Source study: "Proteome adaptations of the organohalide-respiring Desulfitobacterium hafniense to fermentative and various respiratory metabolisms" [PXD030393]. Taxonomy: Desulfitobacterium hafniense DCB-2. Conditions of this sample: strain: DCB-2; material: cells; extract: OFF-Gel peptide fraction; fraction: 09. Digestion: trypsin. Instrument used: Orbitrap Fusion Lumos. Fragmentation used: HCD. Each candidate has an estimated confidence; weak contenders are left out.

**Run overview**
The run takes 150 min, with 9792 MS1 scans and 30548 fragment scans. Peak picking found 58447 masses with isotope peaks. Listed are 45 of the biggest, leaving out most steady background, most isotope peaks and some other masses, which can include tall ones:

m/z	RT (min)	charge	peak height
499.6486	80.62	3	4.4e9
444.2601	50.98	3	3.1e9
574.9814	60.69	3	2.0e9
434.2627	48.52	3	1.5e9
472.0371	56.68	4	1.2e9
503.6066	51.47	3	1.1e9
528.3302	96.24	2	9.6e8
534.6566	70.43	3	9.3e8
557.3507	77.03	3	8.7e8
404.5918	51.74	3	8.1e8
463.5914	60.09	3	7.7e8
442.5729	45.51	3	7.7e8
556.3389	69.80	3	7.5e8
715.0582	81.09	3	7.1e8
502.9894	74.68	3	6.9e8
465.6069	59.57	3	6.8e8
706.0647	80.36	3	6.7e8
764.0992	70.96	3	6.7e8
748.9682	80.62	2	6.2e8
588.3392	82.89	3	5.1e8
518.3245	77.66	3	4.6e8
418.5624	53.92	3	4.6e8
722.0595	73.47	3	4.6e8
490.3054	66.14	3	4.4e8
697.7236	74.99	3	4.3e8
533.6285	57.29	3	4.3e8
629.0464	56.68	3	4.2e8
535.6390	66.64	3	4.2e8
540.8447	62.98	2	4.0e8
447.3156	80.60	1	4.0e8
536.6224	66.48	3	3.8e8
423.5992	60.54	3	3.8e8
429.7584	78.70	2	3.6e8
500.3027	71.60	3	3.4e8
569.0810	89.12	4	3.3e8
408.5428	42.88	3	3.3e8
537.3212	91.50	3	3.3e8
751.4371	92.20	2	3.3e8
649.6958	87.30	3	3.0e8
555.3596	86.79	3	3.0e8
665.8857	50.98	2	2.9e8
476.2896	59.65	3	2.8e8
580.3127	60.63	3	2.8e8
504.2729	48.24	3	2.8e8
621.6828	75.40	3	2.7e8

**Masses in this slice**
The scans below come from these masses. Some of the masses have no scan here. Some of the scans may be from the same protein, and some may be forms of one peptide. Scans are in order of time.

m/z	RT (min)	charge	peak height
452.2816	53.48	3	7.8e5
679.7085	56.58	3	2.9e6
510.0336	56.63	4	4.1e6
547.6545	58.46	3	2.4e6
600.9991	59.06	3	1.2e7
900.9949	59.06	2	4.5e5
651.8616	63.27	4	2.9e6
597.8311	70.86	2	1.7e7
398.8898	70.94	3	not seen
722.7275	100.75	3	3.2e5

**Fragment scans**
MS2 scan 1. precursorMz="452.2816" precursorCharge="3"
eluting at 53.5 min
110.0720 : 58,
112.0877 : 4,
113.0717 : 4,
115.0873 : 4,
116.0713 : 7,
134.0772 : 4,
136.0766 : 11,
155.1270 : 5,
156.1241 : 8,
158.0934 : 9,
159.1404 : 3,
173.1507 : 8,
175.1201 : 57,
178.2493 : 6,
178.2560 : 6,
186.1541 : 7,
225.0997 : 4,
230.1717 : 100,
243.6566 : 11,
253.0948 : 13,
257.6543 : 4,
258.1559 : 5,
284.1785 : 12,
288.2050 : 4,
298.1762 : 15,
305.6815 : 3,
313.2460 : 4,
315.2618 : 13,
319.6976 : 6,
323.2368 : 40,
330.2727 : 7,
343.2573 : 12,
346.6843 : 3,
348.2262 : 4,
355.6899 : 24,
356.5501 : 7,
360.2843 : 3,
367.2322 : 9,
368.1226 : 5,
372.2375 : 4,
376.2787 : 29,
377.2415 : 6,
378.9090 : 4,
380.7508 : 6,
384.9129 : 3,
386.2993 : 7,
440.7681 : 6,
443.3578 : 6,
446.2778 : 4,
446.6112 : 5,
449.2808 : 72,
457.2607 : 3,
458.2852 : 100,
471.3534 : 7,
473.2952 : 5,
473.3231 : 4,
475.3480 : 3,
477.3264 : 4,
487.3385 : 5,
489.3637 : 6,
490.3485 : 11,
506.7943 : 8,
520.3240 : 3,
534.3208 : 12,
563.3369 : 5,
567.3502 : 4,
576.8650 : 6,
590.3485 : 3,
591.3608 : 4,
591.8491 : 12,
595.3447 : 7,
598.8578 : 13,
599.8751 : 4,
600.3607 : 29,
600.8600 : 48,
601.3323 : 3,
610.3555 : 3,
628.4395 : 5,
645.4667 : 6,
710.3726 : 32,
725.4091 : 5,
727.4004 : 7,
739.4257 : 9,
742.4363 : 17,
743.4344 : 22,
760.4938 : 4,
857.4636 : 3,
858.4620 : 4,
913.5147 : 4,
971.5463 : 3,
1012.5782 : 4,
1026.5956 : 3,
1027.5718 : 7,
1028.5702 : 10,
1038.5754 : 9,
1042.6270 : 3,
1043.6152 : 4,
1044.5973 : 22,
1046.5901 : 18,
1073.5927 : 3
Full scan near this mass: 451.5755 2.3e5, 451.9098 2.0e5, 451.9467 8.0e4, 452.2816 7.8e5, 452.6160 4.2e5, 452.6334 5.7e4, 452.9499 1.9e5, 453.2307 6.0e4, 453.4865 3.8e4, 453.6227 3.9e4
Annotated peaks: y1 +R 175.1201; y2 +I 288.2050; y3 +K[+229.1629] 645.4667; y3²⁺ 323.2368; y4 +D 760.4938; y4²⁺ 380.7508; y5²⁺ +H 449.2808; y6 +D 1012.5782; y6²⁺ 506.7943; b1 +[+229.1629]-I 343.2573; b2 +D 458.2852; b3 +H 595.3447; b3²⁺ 298.1762; b4 +D 710.3726; b4²⁺ 355.6899; b5²⁺ +K[+229.1629] 534.3208; y1-NH3 158.0934; y3-NH3 628.4395; y4-NH3²⁺ 372.2375; y5-NH3²⁺ 440.7681; b4-H2O²⁺ 346.6843; a1 315.2618; a3 567.3502; precursor-H2O³⁺ 446.2778; precursor-NH3³⁺ 446.6112; internal DH-CO 225.0997; internal DH 253.0948; internal DHD 368.1226; internal K[+229.1629]I-CO 443.3578; internal K[+229.1629]I 471.3534; internal DK[+229.1629] 473.2952; internal HDK[+229.1629] 610.3555; Imm-H 110.0720; Imm-R-NH3 112.0877; intact tag 230.1717
Top candidate: [+229.1629]-IDHDK[+229.1629]IR
How sure: almost certain, 99%
Alternatives: none close
Protein: Sulfite reductase, dissimilatory-type beta subunit (Dhaf_0253, B8G0Q2)

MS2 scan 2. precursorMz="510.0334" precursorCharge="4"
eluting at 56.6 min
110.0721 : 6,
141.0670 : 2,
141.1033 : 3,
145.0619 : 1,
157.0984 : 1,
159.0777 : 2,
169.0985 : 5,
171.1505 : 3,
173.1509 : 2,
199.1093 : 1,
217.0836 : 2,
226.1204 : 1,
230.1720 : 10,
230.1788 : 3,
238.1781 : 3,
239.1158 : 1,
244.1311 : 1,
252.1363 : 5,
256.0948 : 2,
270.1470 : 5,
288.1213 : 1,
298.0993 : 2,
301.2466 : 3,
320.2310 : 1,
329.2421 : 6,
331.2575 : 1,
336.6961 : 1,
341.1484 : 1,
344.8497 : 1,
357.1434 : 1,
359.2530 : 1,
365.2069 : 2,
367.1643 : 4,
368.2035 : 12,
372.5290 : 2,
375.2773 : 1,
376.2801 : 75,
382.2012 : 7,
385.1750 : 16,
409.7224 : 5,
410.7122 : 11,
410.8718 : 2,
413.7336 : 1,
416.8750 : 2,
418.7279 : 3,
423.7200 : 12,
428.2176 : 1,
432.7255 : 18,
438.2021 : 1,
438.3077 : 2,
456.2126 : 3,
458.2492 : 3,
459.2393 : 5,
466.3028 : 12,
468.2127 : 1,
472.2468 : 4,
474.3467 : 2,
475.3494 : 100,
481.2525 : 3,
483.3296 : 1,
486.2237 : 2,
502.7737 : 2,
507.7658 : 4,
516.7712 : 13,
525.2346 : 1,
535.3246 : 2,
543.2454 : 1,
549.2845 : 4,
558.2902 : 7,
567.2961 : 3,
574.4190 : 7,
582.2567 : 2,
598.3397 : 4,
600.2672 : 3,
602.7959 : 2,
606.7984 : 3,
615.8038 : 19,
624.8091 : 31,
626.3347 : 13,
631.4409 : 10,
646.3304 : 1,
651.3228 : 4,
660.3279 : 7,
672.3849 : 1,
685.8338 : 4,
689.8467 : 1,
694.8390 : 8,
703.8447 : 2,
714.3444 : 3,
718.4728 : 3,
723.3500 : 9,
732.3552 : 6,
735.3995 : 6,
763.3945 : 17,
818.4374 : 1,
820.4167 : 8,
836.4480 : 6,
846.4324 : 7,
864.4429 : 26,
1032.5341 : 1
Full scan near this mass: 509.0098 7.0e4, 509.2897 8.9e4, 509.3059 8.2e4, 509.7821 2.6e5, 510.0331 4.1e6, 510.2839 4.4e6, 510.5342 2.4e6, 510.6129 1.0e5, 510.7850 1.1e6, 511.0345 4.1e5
Annotated peaks: y1 +K[+229.1629] 376.2801; y2 +V 475.3494; y2²⁺ 238.1781; y3 +V 574.4190; y4 +G 631.4409; y5 +S 718.4728; b1 +[+229.1629]-V 329.2421; b2 +H 466.3028; b3 +C[+57.0215] 626.3347; b4 +H 763.3945; b4²⁺ 382.2012; b5 +T 864.4429; b5²⁺ 432.7255; b6²⁺ +P 481.2525; b7 +A 1032.5341; b7²⁺ 516.7712; b7³⁺ 344.8497; b8²⁺ +T 567.2961; b9²⁺ +D 624.8091; b9³⁺ 416.8750; b10²⁺ +A 660.3279; b11²⁺ +S 703.8447; b12²⁺ +G 732.3552; y1-NH3 359.2530; b5-H2O 846.4324; b5-H2O²⁺ 423.7200; b6-H2O²⁺ 472.2468; b7-H2O²⁺ 507.7658; b8-H2O²⁺ 558.2902; b9-H2O²⁺ 615.8038; b10-H2O²⁺ 651.3228; b11-H2O²⁺ 694.8390; b12-H2O²⁺ 723.3500; a1 301.2466; a2 438.3077; a3 598.3397; a4 735.3995; a5 836.4480; internal AS-H2O 141.0670; internal PA-CO 141.1033; internal SG 145.0619; internal GV 157.0984; internal AS 159.0777; internal PA 169.0985; internal TP 199.1093; internal TD 217.0836; internal SGV-H2O 226.1204; internal HT 239.1158; internal SGV 244.1311; internal TPA-H2O 252.1363; internal TPA 270.1470; internal ATD 288.1213; internal HC[+57.0215] 298.0993; internal PATD 385.1750; internal PATDA 456.2126; internal PATDAS 543.2454; Imm-H 110.0721; intact tag 230.1720
Top candidate: [+229.1629]-VHC[+57.0215]HTPATDASGVVK[+229.1629]
How sure: almost certain, 99%
Alternatives: none close
Protein: Sulfite reductase, dissimilatory-type beta subunit (Dhaf_0253, B8G0Q2)

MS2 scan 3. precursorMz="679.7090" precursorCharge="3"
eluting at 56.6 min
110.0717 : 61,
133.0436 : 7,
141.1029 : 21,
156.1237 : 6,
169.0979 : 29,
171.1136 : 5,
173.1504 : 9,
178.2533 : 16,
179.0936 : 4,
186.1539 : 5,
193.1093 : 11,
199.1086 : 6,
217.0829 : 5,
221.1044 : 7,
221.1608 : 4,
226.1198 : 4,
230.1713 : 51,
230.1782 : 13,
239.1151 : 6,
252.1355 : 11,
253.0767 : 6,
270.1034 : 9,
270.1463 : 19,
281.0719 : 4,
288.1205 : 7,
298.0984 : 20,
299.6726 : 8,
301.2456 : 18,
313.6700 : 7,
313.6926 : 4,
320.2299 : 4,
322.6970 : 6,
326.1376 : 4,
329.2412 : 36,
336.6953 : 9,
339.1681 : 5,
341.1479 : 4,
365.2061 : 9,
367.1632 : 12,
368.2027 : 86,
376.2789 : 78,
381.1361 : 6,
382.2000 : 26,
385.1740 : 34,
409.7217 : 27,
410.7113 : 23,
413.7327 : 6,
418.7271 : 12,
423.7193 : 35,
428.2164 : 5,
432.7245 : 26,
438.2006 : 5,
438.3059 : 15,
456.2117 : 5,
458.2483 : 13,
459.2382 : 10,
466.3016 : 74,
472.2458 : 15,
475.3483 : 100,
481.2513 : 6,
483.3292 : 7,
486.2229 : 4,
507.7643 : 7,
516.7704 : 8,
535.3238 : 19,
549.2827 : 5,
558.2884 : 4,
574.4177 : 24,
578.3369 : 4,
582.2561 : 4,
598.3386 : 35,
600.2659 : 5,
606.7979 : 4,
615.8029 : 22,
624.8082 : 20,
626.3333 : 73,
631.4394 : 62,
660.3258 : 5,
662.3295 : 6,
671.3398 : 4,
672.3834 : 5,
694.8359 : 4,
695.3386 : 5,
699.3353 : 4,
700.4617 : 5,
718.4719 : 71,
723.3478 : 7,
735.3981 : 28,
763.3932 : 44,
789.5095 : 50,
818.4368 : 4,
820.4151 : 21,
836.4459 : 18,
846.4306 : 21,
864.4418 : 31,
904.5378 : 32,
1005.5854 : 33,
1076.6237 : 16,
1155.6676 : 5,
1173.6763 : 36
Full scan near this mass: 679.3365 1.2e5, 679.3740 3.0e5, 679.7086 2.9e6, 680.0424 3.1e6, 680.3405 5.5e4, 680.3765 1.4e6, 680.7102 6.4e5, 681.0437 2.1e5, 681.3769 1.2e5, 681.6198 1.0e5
The same neutral mass as scan 2, in a different charge state and at about the same time. Recurring here: scan 2's b7²⁺, b9²⁺, b10²⁺, y1, y2, y3, y4 and y5.
Annotated peaks: y1 +K[+229.1629] 376.2789; y2 +V 475.3483; y3 +V 574.4177; y4 +G 631.4394; y5 +S 718.4719; y6 +A 789.5095; y7 +D 904.5378; y8 +T 1005.5854; y9 +A 1076.6237; y10 +P 1173.6763; b1 +[+229.1629]-V 329.2412; b2 +H 466.3016; b3 +C[+57.0215] 626.3333; b3²⁺ 313.6700; b4 +H 763.3932; b4²⁺ 382.2000; b5 +T 864.4418; b5²⁺ 432.7245; b6²⁺ +P 481.2513; b7²⁺ +A 516.7704; b9²⁺ +TD 624.8082; b10²⁺ +A 660.3258; y5-H2O 700.4617; y10-H2O 1155.6676; y10-H2O²⁺ 578.3369; b5-H2O 846.4306; b5-H2O²⁺ 423.7193; b6-H2O²⁺ 472.2458; b7-H2O²⁺ 507.7643; b8-H2O²⁺ 558.2884; b9-H2O²⁺ 615.8029; b11-H2O²⁺ 694.8359; b12-H2O²⁺ 723.3478; a1 301.2456; a2 438.3059; a3 598.3386; a4 735.3981; a5 836.4459; internal PA-CO 141.1029; internal PA 169.0979; internal TP-CO 171.1136; internal TP 199.1086; internal TD 217.0829; internal HT-H2O 221.1044; internal HT 239.1151; internal TPA-H2O 252.1355; internal HC[+57.0215]-CO 270.1034; internal TPA 270.1463; internal ATD 288.1205; internal HC[+57.0215] 298.0984; internal PATD 385.1740; internal PATDA 456.2117; Imm-H 110.0717; Imm-C(cam) 133.0436; intact tag 230.1713; b11-H2O²⁺ 13C 695.3386
Top candidate: [+229.1629]-VHC[+57.0215]HTPATDASGVVK[+229.1629]
How sure: almost certain, 99%
Alternatives: none close
Protein: Sulfite reductase, dissimilatory-type beta subunit (Dhaf_0253, B8G0Q2)

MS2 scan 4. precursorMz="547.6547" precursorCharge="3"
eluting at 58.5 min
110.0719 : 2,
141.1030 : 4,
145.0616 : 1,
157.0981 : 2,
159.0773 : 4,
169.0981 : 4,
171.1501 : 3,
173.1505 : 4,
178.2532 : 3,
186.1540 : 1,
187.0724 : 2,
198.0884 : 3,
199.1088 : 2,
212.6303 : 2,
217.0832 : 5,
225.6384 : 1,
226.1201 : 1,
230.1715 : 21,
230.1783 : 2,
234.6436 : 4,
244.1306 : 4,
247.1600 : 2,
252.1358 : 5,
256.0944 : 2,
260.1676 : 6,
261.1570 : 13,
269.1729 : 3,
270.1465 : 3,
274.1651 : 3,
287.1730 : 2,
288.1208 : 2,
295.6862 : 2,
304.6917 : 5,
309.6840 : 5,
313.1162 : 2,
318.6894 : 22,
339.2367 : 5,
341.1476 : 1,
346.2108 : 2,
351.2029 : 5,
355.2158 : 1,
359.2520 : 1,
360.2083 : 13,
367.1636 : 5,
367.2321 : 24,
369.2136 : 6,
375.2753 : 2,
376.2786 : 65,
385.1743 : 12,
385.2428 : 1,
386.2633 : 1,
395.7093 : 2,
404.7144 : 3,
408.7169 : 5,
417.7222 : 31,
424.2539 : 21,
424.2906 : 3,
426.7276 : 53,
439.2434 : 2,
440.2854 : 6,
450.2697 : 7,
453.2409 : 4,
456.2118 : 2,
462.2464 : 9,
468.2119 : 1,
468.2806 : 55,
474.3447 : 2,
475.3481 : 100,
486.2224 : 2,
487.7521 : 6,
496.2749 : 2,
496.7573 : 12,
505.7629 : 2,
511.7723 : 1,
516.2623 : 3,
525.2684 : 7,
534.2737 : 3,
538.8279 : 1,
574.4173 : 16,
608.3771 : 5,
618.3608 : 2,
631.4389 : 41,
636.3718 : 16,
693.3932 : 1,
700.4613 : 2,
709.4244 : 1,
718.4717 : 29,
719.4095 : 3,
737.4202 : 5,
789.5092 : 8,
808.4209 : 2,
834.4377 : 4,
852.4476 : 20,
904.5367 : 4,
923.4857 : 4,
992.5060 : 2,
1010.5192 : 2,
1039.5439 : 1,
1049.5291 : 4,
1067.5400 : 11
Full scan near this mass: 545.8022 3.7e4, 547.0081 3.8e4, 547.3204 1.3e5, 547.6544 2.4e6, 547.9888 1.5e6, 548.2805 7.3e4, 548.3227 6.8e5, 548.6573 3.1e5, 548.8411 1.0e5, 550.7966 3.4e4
Relative to scan 2, the neutral mass is about 396.16 Da lighter. Recurring here: scan 2's y1, y2, y3, y4 and y5. Shifted by that mass, divided by the ion's charge: that scan's b4 to 367.2321 (b1 here), b5 to 468.2806 (b2 here), b5²⁺ to 234.6436 (b2²⁺ here), b7 to 636.3718 (b4 here), b7²⁺ to 318.6894 (b4²⁺ here).
Annotated peaks: y1 +K[+229.1629] 376.2786; y2 +V 475.3481; y3 +V 574.4173; y4 +G 631.4389; y5 +S 718.4717; y6 +A 789.5092; y7 +D 904.5367; b1 +[+229.1629]-H 367.2321; b2 +T 468.2806; b2²⁺ 234.6436; b4 +PA 636.3718; b4²⁺ 318.6894; b5 +T 737.4202; b5²⁺ 369.2136; b6 +D 852.4476; b6²⁺ 426.7276; b7 +A 923.4857; b7²⁺ 462.2464; b8 +S 1010.5192; b8²⁺ 505.7629; b9 +G 1067.5400; b9²⁺ 534.2737; y1-NH3 359.2520; y5-H2O 700.4613; b2-H2O 450.2697; b2-H2O²⁺ 225.6384; b3-H2O²⁺ 274.1651; b4-H2O 618.3608; b4-H2O²⁺ 309.6840; b5-H2O 719.4095; b5-H2O²⁺ 360.2083; b6-H2O 834.4377; b6-H2O²⁺ 417.7222; b7-H2O²⁺ 453.2409; b8-H2O 992.5060; b8-H2O²⁺ 496.7573; b9-H2O 1049.5291; b9-H2O²⁺ 525.2684; a1 339.2367; a2 440.2854; a4 608.3771; a5 709.4244; a9 1039.5439; internal PA-CO 141.1030; internal SG 145.0616; internal GV 157.0981; internal AS 159.0773; internal PA 169.0981; internal DA 187.0724; internal TP 199.1088; internal TD 217.0832; internal SGV-H2O 226.1201; internal SGV 244.1306; internal TPA-H2O 252.1358; internal TPA 270.1465; internal ATD 288.1208; internal PATD 385.1743; internal PATDA 456.2118; Imm-H 110.0719; intact tag 230.1715
Top candidate: [+229.1629]-HTPATDASGVVK[+229.1629]
How sure: almost certain, 99%
Alternatives: none close
Protein: Sulfite reductase, dissimilatory-type beta subunit (Dhaf_0253, B8G0Q2)

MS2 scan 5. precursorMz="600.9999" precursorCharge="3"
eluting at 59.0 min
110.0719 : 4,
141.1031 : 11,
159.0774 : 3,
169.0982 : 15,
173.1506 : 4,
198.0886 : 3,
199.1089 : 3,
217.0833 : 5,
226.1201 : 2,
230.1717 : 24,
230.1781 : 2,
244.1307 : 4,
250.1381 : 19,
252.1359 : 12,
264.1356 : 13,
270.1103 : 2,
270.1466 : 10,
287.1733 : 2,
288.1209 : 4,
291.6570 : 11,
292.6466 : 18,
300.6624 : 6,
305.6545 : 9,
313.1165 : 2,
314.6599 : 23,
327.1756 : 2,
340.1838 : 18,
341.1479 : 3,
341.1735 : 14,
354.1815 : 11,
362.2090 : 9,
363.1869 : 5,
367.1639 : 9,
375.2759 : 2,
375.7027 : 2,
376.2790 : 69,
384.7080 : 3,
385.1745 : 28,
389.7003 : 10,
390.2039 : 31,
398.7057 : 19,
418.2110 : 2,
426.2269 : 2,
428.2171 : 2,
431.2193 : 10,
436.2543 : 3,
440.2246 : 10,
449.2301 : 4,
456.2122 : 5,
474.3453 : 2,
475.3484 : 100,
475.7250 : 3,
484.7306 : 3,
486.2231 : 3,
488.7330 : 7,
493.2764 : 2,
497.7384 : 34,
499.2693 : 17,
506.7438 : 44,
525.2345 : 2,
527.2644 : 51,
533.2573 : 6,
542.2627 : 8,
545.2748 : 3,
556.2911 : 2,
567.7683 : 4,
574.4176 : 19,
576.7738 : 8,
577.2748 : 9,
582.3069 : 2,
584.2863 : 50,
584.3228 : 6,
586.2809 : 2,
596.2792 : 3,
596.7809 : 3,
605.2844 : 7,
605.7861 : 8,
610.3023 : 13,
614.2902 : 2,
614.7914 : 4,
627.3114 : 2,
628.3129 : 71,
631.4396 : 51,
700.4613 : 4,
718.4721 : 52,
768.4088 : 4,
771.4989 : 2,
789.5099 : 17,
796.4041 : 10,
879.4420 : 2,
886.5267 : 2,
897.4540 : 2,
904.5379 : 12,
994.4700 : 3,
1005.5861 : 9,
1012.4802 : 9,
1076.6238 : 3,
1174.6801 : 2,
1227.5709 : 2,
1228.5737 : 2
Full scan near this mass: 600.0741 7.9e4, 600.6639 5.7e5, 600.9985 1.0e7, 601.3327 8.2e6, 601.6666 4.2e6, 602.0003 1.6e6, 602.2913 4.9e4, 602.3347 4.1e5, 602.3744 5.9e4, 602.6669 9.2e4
Against scan 4, the neutral mass is about 160.04 Da heavier. Shared peaks include that scan's y1, y2, y3, y4, y5, y6 and y7. Shifted by that mass, divided by the ion's charge: that scan's b1 to 527.2644 (b2 here), b2 to 628.3129 (b3 here), b2²⁺ to 314.6599 (b3²⁺ here), b4 to 796.4041 (b5 here), b4²⁺ to 398.7057 (b5²⁺ here).
Annotated peaks: y1 +K[+229.1629] 376.2790; y2 +V 475.3484; y3 +V 574.4176; y4 +G 631.4396; y5 +S 718.4721; y6 +A 789.5099; y7 +D 904.5379; y8 +T 1005.5861; y9 +A 1076.6238; b1 +[+229.1629]-C[+57.0215] 390.2039; b2 +H 527.2644; b2²⁺ 264.1356; b3 +T 628.3129; b3²⁺ 314.6599; b4²⁺ +P 363.1869; b5 +A 796.4041; b5²⁺ 398.7057; b6 +T 897.4540; b6²⁺ 449.2301; b7 +D 1012.4802; b7²⁺ 506.7438; b8²⁺ +A 542.2627; b10 +SG 1227.5709; b10²⁺ 614.2902; y5-H2O 700.4613; y6-H2O 771.4989; y7-H2O 886.5267; b3-H2O 610.3023; b3-H2O²⁺ 305.6545; b4-H2O²⁺ 354.1815; b5-H2O²⁺ 389.7003; b6-H2O 879.4420; b6-H2O²⁺ 440.2246; b7-H2O 994.4700; b7-H2O²⁺ 497.7384; b8-H2O²⁺ 533.2573; b9-H2O²⁺ 576.7738; b10-H2O²⁺ 605.2844; a1 362.2090; a2 499.2693; a5 768.4088; internal PA-CO 141.1031; internal AS 159.0774; internal PA 169.0982; internal TP 199.1089; internal TD 217.0833; internal SGV-H2O 226.1201; internal SGV 244.1307; internal TPA-H2O 252.1359; internal ATD-H2O 270.1103; internal TPA 270.1466; internal ATD 288.1209; internal PATD 385.1745; internal PATDA 456.2122; Imm-H 110.0719; intact tag 230.1717; b9-H2O²⁺ 13C 577.2748; b10-H2O²⁺ 13C 605.7861; b10 13C 1228.5737
Top candidate: [+229.1629]-C[+57.0215]HTPATDASGVVK[+229.1629]
How sure: almost certain, 99%
Alternatives: none close
Protein: Sulfite reductase, dissimilatory-type beta subunit (Dhaf_0253, B8G0Q2)

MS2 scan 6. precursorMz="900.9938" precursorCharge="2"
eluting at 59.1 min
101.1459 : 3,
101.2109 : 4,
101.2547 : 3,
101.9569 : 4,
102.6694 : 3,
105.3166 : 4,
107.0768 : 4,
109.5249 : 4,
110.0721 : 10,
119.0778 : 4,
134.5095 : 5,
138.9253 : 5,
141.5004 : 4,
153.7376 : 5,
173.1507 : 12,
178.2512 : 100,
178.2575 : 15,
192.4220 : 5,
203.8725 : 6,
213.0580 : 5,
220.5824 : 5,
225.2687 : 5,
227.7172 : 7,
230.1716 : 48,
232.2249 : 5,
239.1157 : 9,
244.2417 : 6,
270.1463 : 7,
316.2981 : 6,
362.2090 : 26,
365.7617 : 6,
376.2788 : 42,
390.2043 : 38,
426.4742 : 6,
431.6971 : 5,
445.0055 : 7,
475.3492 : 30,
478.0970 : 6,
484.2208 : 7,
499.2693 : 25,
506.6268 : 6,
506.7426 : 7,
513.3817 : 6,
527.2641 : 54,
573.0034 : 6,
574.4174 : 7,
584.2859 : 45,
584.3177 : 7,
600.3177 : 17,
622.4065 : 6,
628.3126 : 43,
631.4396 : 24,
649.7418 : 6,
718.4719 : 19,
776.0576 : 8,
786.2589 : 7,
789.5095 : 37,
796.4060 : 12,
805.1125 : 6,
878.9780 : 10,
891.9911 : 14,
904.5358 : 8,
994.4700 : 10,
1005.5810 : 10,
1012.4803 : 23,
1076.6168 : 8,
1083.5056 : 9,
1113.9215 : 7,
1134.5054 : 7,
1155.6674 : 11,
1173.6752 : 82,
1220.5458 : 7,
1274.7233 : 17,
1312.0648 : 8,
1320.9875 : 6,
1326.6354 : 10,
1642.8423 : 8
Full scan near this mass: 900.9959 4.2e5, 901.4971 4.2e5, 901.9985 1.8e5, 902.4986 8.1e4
The same neutral mass as scan 5, in a different charge state and at about the same time. Recurring here: that scan's y2, y3, y4, y5, y6, y7, y8 and y9.
Annotated peaks: y1 +K[+229.1629] 376.2788; y2 +V 475.3492; y3 +V 574.4174; y4 +G 631.4396; y5 +S 718.4719; y6 +A 789.5095; y7 +D 904.5358; y8 +T 1005.5810; y9 +A 1076.6168; y10 +P 1173.6752; y11 +T 1274.7233; b1 +[+229.1629]-C[+57.0215] 390.2043; b2 +H 527.2641; b3 +T 628.3126; b5 +PA 796.4060; b7 +TD 1012.4803; b7²⁺ 506.7426; b8 +A 1083.5056; b11 +SGV 1326.6354; y10-H2O 1155.6674; b7-H2O 994.4700; a1 362.2090; a2 499.2693; a3 600.3177; precursor-H2O²⁺ 891.9911; internal HT 239.1157; internal TPA 270.1463; Imm-H 110.0721; intact tag 230.1716
Top candidate: [+229.1629]-C[+57.0215]HTPATDASGVVK[+229.1629]
How sure: almost certain, 99%
Alternatives: none close
Protein: Sulfite reductase, dissimilatory-type beta subunit (Dhaf_0253, B8G0Q2)

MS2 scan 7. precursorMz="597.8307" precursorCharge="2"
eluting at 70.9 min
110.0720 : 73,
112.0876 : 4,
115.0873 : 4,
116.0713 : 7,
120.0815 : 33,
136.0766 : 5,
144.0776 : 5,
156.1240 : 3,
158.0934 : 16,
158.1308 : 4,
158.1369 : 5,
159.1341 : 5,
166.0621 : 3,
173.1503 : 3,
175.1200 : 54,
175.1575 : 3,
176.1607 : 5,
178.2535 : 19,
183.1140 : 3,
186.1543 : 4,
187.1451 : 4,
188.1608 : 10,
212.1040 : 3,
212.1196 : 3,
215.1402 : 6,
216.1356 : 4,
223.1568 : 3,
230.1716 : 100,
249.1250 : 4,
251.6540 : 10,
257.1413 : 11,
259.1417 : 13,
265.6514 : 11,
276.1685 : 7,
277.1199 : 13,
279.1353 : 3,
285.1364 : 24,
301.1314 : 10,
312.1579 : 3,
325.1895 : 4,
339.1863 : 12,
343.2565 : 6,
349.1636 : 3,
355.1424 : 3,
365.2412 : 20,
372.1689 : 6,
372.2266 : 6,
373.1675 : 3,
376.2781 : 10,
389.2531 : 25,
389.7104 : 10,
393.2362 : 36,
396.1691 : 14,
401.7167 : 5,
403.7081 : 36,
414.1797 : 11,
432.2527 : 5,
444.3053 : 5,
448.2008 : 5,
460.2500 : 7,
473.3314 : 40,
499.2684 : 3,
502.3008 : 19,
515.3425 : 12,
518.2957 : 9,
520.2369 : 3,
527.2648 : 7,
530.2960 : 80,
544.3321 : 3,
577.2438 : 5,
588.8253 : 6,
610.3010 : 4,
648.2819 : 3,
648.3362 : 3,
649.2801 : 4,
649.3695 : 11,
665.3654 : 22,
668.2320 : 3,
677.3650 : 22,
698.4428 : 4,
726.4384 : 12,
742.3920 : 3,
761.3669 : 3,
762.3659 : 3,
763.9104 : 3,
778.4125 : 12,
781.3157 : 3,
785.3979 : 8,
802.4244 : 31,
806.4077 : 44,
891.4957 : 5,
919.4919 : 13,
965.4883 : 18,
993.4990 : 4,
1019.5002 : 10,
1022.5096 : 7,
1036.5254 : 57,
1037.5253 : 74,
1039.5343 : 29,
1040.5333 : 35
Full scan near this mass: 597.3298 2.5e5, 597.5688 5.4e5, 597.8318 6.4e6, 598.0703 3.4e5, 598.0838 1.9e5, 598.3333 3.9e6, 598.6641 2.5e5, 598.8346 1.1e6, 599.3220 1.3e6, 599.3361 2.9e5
Annotated peaks: y1 +R 175.1200; y2 +T 276.1685; y3 +L 389.2531; y4 +E 518.2957; y5 +F 665.3654; y6 +H 802.4244; y6²⁺ 401.7167; b1 +[+229.1629]-Y 393.2362; b2 +H 530.2960; b3 +F 677.3650; b4 +E 806.4077; b4²⁺ 403.7081; b5 +L 919.4919; b5²⁺ 460.2500; y1-NH3 158.0934; y2-NH3 259.1417; y3-NH3 372.2266; y5-NH3 648.3362; y6-NH3 785.3979; a1 365.2412; a2 502.3008; a3 649.3695; a4 778.4125; a5 891.4957; precursor-H2O²⁺ 588.8253; internal LT-CO 187.1451; internal LT 215.1402; internal FE-CO 249.1250; internal HF-CO 257.1413; internal FE 277.1199; internal HF 285.1364; internal HFE-H2O 396.1691; internal HFE 414.1797; internal HFEL 527.2648; Imm-H 110.0720; Imm-R-NH3 112.0876; Imm-F 120.0815; Imm-Y 136.0766; intact tag 230.1716
Top candidate: [+229.1629]-YHFELTR
How sure: almost certain, 99%
Alternatives: none close
Protein: DNA-directed RNA polymerase subunit omega (rpoZ, B8FSC1)

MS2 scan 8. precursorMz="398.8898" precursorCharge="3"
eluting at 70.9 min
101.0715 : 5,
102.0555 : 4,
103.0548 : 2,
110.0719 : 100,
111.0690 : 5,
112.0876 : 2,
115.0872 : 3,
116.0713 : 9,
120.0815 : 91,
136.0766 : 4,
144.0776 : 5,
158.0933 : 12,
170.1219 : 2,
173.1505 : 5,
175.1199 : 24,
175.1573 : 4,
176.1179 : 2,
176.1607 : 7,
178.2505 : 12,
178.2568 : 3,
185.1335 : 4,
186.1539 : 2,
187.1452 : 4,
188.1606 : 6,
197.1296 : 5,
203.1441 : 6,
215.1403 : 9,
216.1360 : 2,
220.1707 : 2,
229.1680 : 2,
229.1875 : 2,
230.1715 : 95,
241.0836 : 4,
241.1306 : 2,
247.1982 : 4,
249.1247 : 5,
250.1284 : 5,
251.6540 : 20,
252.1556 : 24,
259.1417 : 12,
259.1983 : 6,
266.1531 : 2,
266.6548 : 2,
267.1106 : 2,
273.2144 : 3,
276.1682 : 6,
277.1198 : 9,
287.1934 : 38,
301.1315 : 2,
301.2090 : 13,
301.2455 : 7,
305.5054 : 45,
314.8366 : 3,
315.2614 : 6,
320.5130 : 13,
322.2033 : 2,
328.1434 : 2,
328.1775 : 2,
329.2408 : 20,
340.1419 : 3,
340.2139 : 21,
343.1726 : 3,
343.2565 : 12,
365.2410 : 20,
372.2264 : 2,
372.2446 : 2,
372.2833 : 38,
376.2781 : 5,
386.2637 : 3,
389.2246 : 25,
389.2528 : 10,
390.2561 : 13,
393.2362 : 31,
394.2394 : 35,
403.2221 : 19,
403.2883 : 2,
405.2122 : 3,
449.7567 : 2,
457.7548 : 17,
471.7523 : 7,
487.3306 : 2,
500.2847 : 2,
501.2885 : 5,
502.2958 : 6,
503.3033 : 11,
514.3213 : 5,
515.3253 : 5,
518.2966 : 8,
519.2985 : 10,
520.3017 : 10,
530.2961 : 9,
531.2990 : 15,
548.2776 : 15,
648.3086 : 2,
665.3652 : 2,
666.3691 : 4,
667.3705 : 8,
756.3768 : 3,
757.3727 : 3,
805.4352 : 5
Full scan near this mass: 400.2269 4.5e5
The same neutral mass as scan 7, at another charge and at about the same time. Recurring here: scan 7's b1, b2, y1, y2, y3, y4 and y5.
Annotated peaks: y1 +R 175.1199; y2 +T 276.1682; y3 +L 389.2528; y4 +E 518.2966; y5 +F 665.3652; b1 +[+229.1629]-Y 393.2362; b2 +H 530.2961; y1-NH3 158.0933; y2-NH3 259.1417; y3-NH3 372.2264; y4-H2O 500.2847; a1 365.2410; a2 502.2958; Imm-E 102.0555; Imm-H 110.0719; Imm-R-NH3 112.0876; Imm-F 120.0815; Imm-Y 136.0766; intact tag 230.1715
Top candidate: [+229.1629]-YHFELTR
How sure: almost certain, 99%
Alternatives: none close
Protein: DNA-directed RNA polymerase subunit omega (rpoZ, B8FSC1)

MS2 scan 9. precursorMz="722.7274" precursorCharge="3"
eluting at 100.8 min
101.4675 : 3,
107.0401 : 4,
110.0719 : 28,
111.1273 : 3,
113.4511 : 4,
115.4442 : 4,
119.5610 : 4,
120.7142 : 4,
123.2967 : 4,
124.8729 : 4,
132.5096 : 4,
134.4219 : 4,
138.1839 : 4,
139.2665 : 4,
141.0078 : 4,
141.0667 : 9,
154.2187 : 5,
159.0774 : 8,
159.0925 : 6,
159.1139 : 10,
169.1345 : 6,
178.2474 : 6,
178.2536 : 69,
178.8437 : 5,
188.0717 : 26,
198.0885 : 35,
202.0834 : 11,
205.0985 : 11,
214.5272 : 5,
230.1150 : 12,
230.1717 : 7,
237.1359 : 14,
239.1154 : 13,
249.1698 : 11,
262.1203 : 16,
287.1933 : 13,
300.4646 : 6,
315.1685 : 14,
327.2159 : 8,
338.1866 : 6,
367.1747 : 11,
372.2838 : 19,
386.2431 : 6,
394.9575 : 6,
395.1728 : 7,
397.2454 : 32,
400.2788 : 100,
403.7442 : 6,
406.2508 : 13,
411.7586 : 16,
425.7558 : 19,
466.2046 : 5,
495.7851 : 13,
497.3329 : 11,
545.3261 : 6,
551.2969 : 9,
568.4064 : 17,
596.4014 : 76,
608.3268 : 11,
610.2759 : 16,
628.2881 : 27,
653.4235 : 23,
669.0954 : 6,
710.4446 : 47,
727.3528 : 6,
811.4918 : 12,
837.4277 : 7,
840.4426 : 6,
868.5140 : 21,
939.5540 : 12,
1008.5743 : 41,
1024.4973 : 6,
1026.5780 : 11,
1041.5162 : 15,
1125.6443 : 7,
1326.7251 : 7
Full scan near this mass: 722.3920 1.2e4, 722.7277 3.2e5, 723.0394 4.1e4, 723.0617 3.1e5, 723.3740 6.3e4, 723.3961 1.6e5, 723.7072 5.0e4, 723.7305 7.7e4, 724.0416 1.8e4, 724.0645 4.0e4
Annotated peaks: y1 +W 205.0985; y2 +G 262.1203; y5 +HTQ 628.2881; y6 +V 727.3528; y7 +I 840.4426; y9 +SN 1041.5162; b1 +[+229.1629]-G 287.1933; b2 +L 400.2788; b3 +P 497.3329; b4 +V 596.4014; b5 +G 653.4235; b6 +G 710.4446; b7 +T 811.4918; b8 +G 868.5140; b9 +A 939.5540; b10 +S 1026.5780; b11 +V 1125.6443; b13 +SN 1326.7251; y5-H2O 610.2759; y9-NH3 1024.4973; b10-H2O 1008.5743; a2 372.2838; a4 568.4064; internal GT-H2O 141.0667; internal GT 159.0774; internal SN 202.0834; internal TQ 230.1150; internal VH 237.1359; internal HT 239.1154; internal SNI 315.1685; internal VHT 338.1866; internal HTQ 367.1747; Imm-H 110.0719; Imm-W 159.0925; intact tag 230.1717
Top candidate: [+229.1629]-GLPVGGTGASVSNIVHTQGW
How sure: almost certain, 99%
Alternatives: none close
Protein: Sulfite reductase, dissimilatory-type beta subunit (Dhaf_0253, B8G0Q2)

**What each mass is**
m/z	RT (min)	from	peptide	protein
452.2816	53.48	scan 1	[+229.1629]-IDHDK[+229.1629]IR	Sulfite reductase, dissimilatory-type beta subunit (B8G0Q2)
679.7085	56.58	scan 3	[+229.1629]-VHC[+57.0215]HTPATDASGVVK[+229.1629]	Sulfite reductase, dissimilatory-type beta subunit (B8G0Q2)
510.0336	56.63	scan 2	[+229.1629]-VHC[+57.0215]HTPATDASGVVK[+229.1629]	Sulfite reductase, dissimilatory-type beta subunit (B8G0Q2)
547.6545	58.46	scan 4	[+229.1629]-HTPATDASGVVK[+229.1629]	Sulfite reductase, dissimilatory-type beta subunit (B8G0Q2)
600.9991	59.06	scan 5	[+229.1629]-C[+57.0215]HTPATDASGVVK[+229.1629]	Sulfite reductase, dissimilatory-type beta subunit (B8G0Q2)
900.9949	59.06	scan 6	[+229.1629]-C[+57.0215]HTPATDASGVVK[+229.1629]	Sulfite reductase, dissimilatory-type beta subunit (B8G0Q2)
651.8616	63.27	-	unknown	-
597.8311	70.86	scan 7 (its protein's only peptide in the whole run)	[+229.1629]-YHFELTR	rpoZ (rests on one peptide)
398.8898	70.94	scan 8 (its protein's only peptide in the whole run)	[+229.1629]-YHFELTR	rpoZ (rests on one peptide)
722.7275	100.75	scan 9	[+229.1629]-GLPVGGTGASVSNIVHTQGW	Sulfite reductase, dissimilatory-type beta subunit (B8G0Q2)

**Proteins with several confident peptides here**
- Scans 1, 2, 3, 4, 5, 6 and 9: 5 peptides of Sulfite reductase, dissimilatory-type beta subunit (Dhaf_0253, B8G0Q2). These scans cover residues 107-141 and 191-197 of its 352 residues.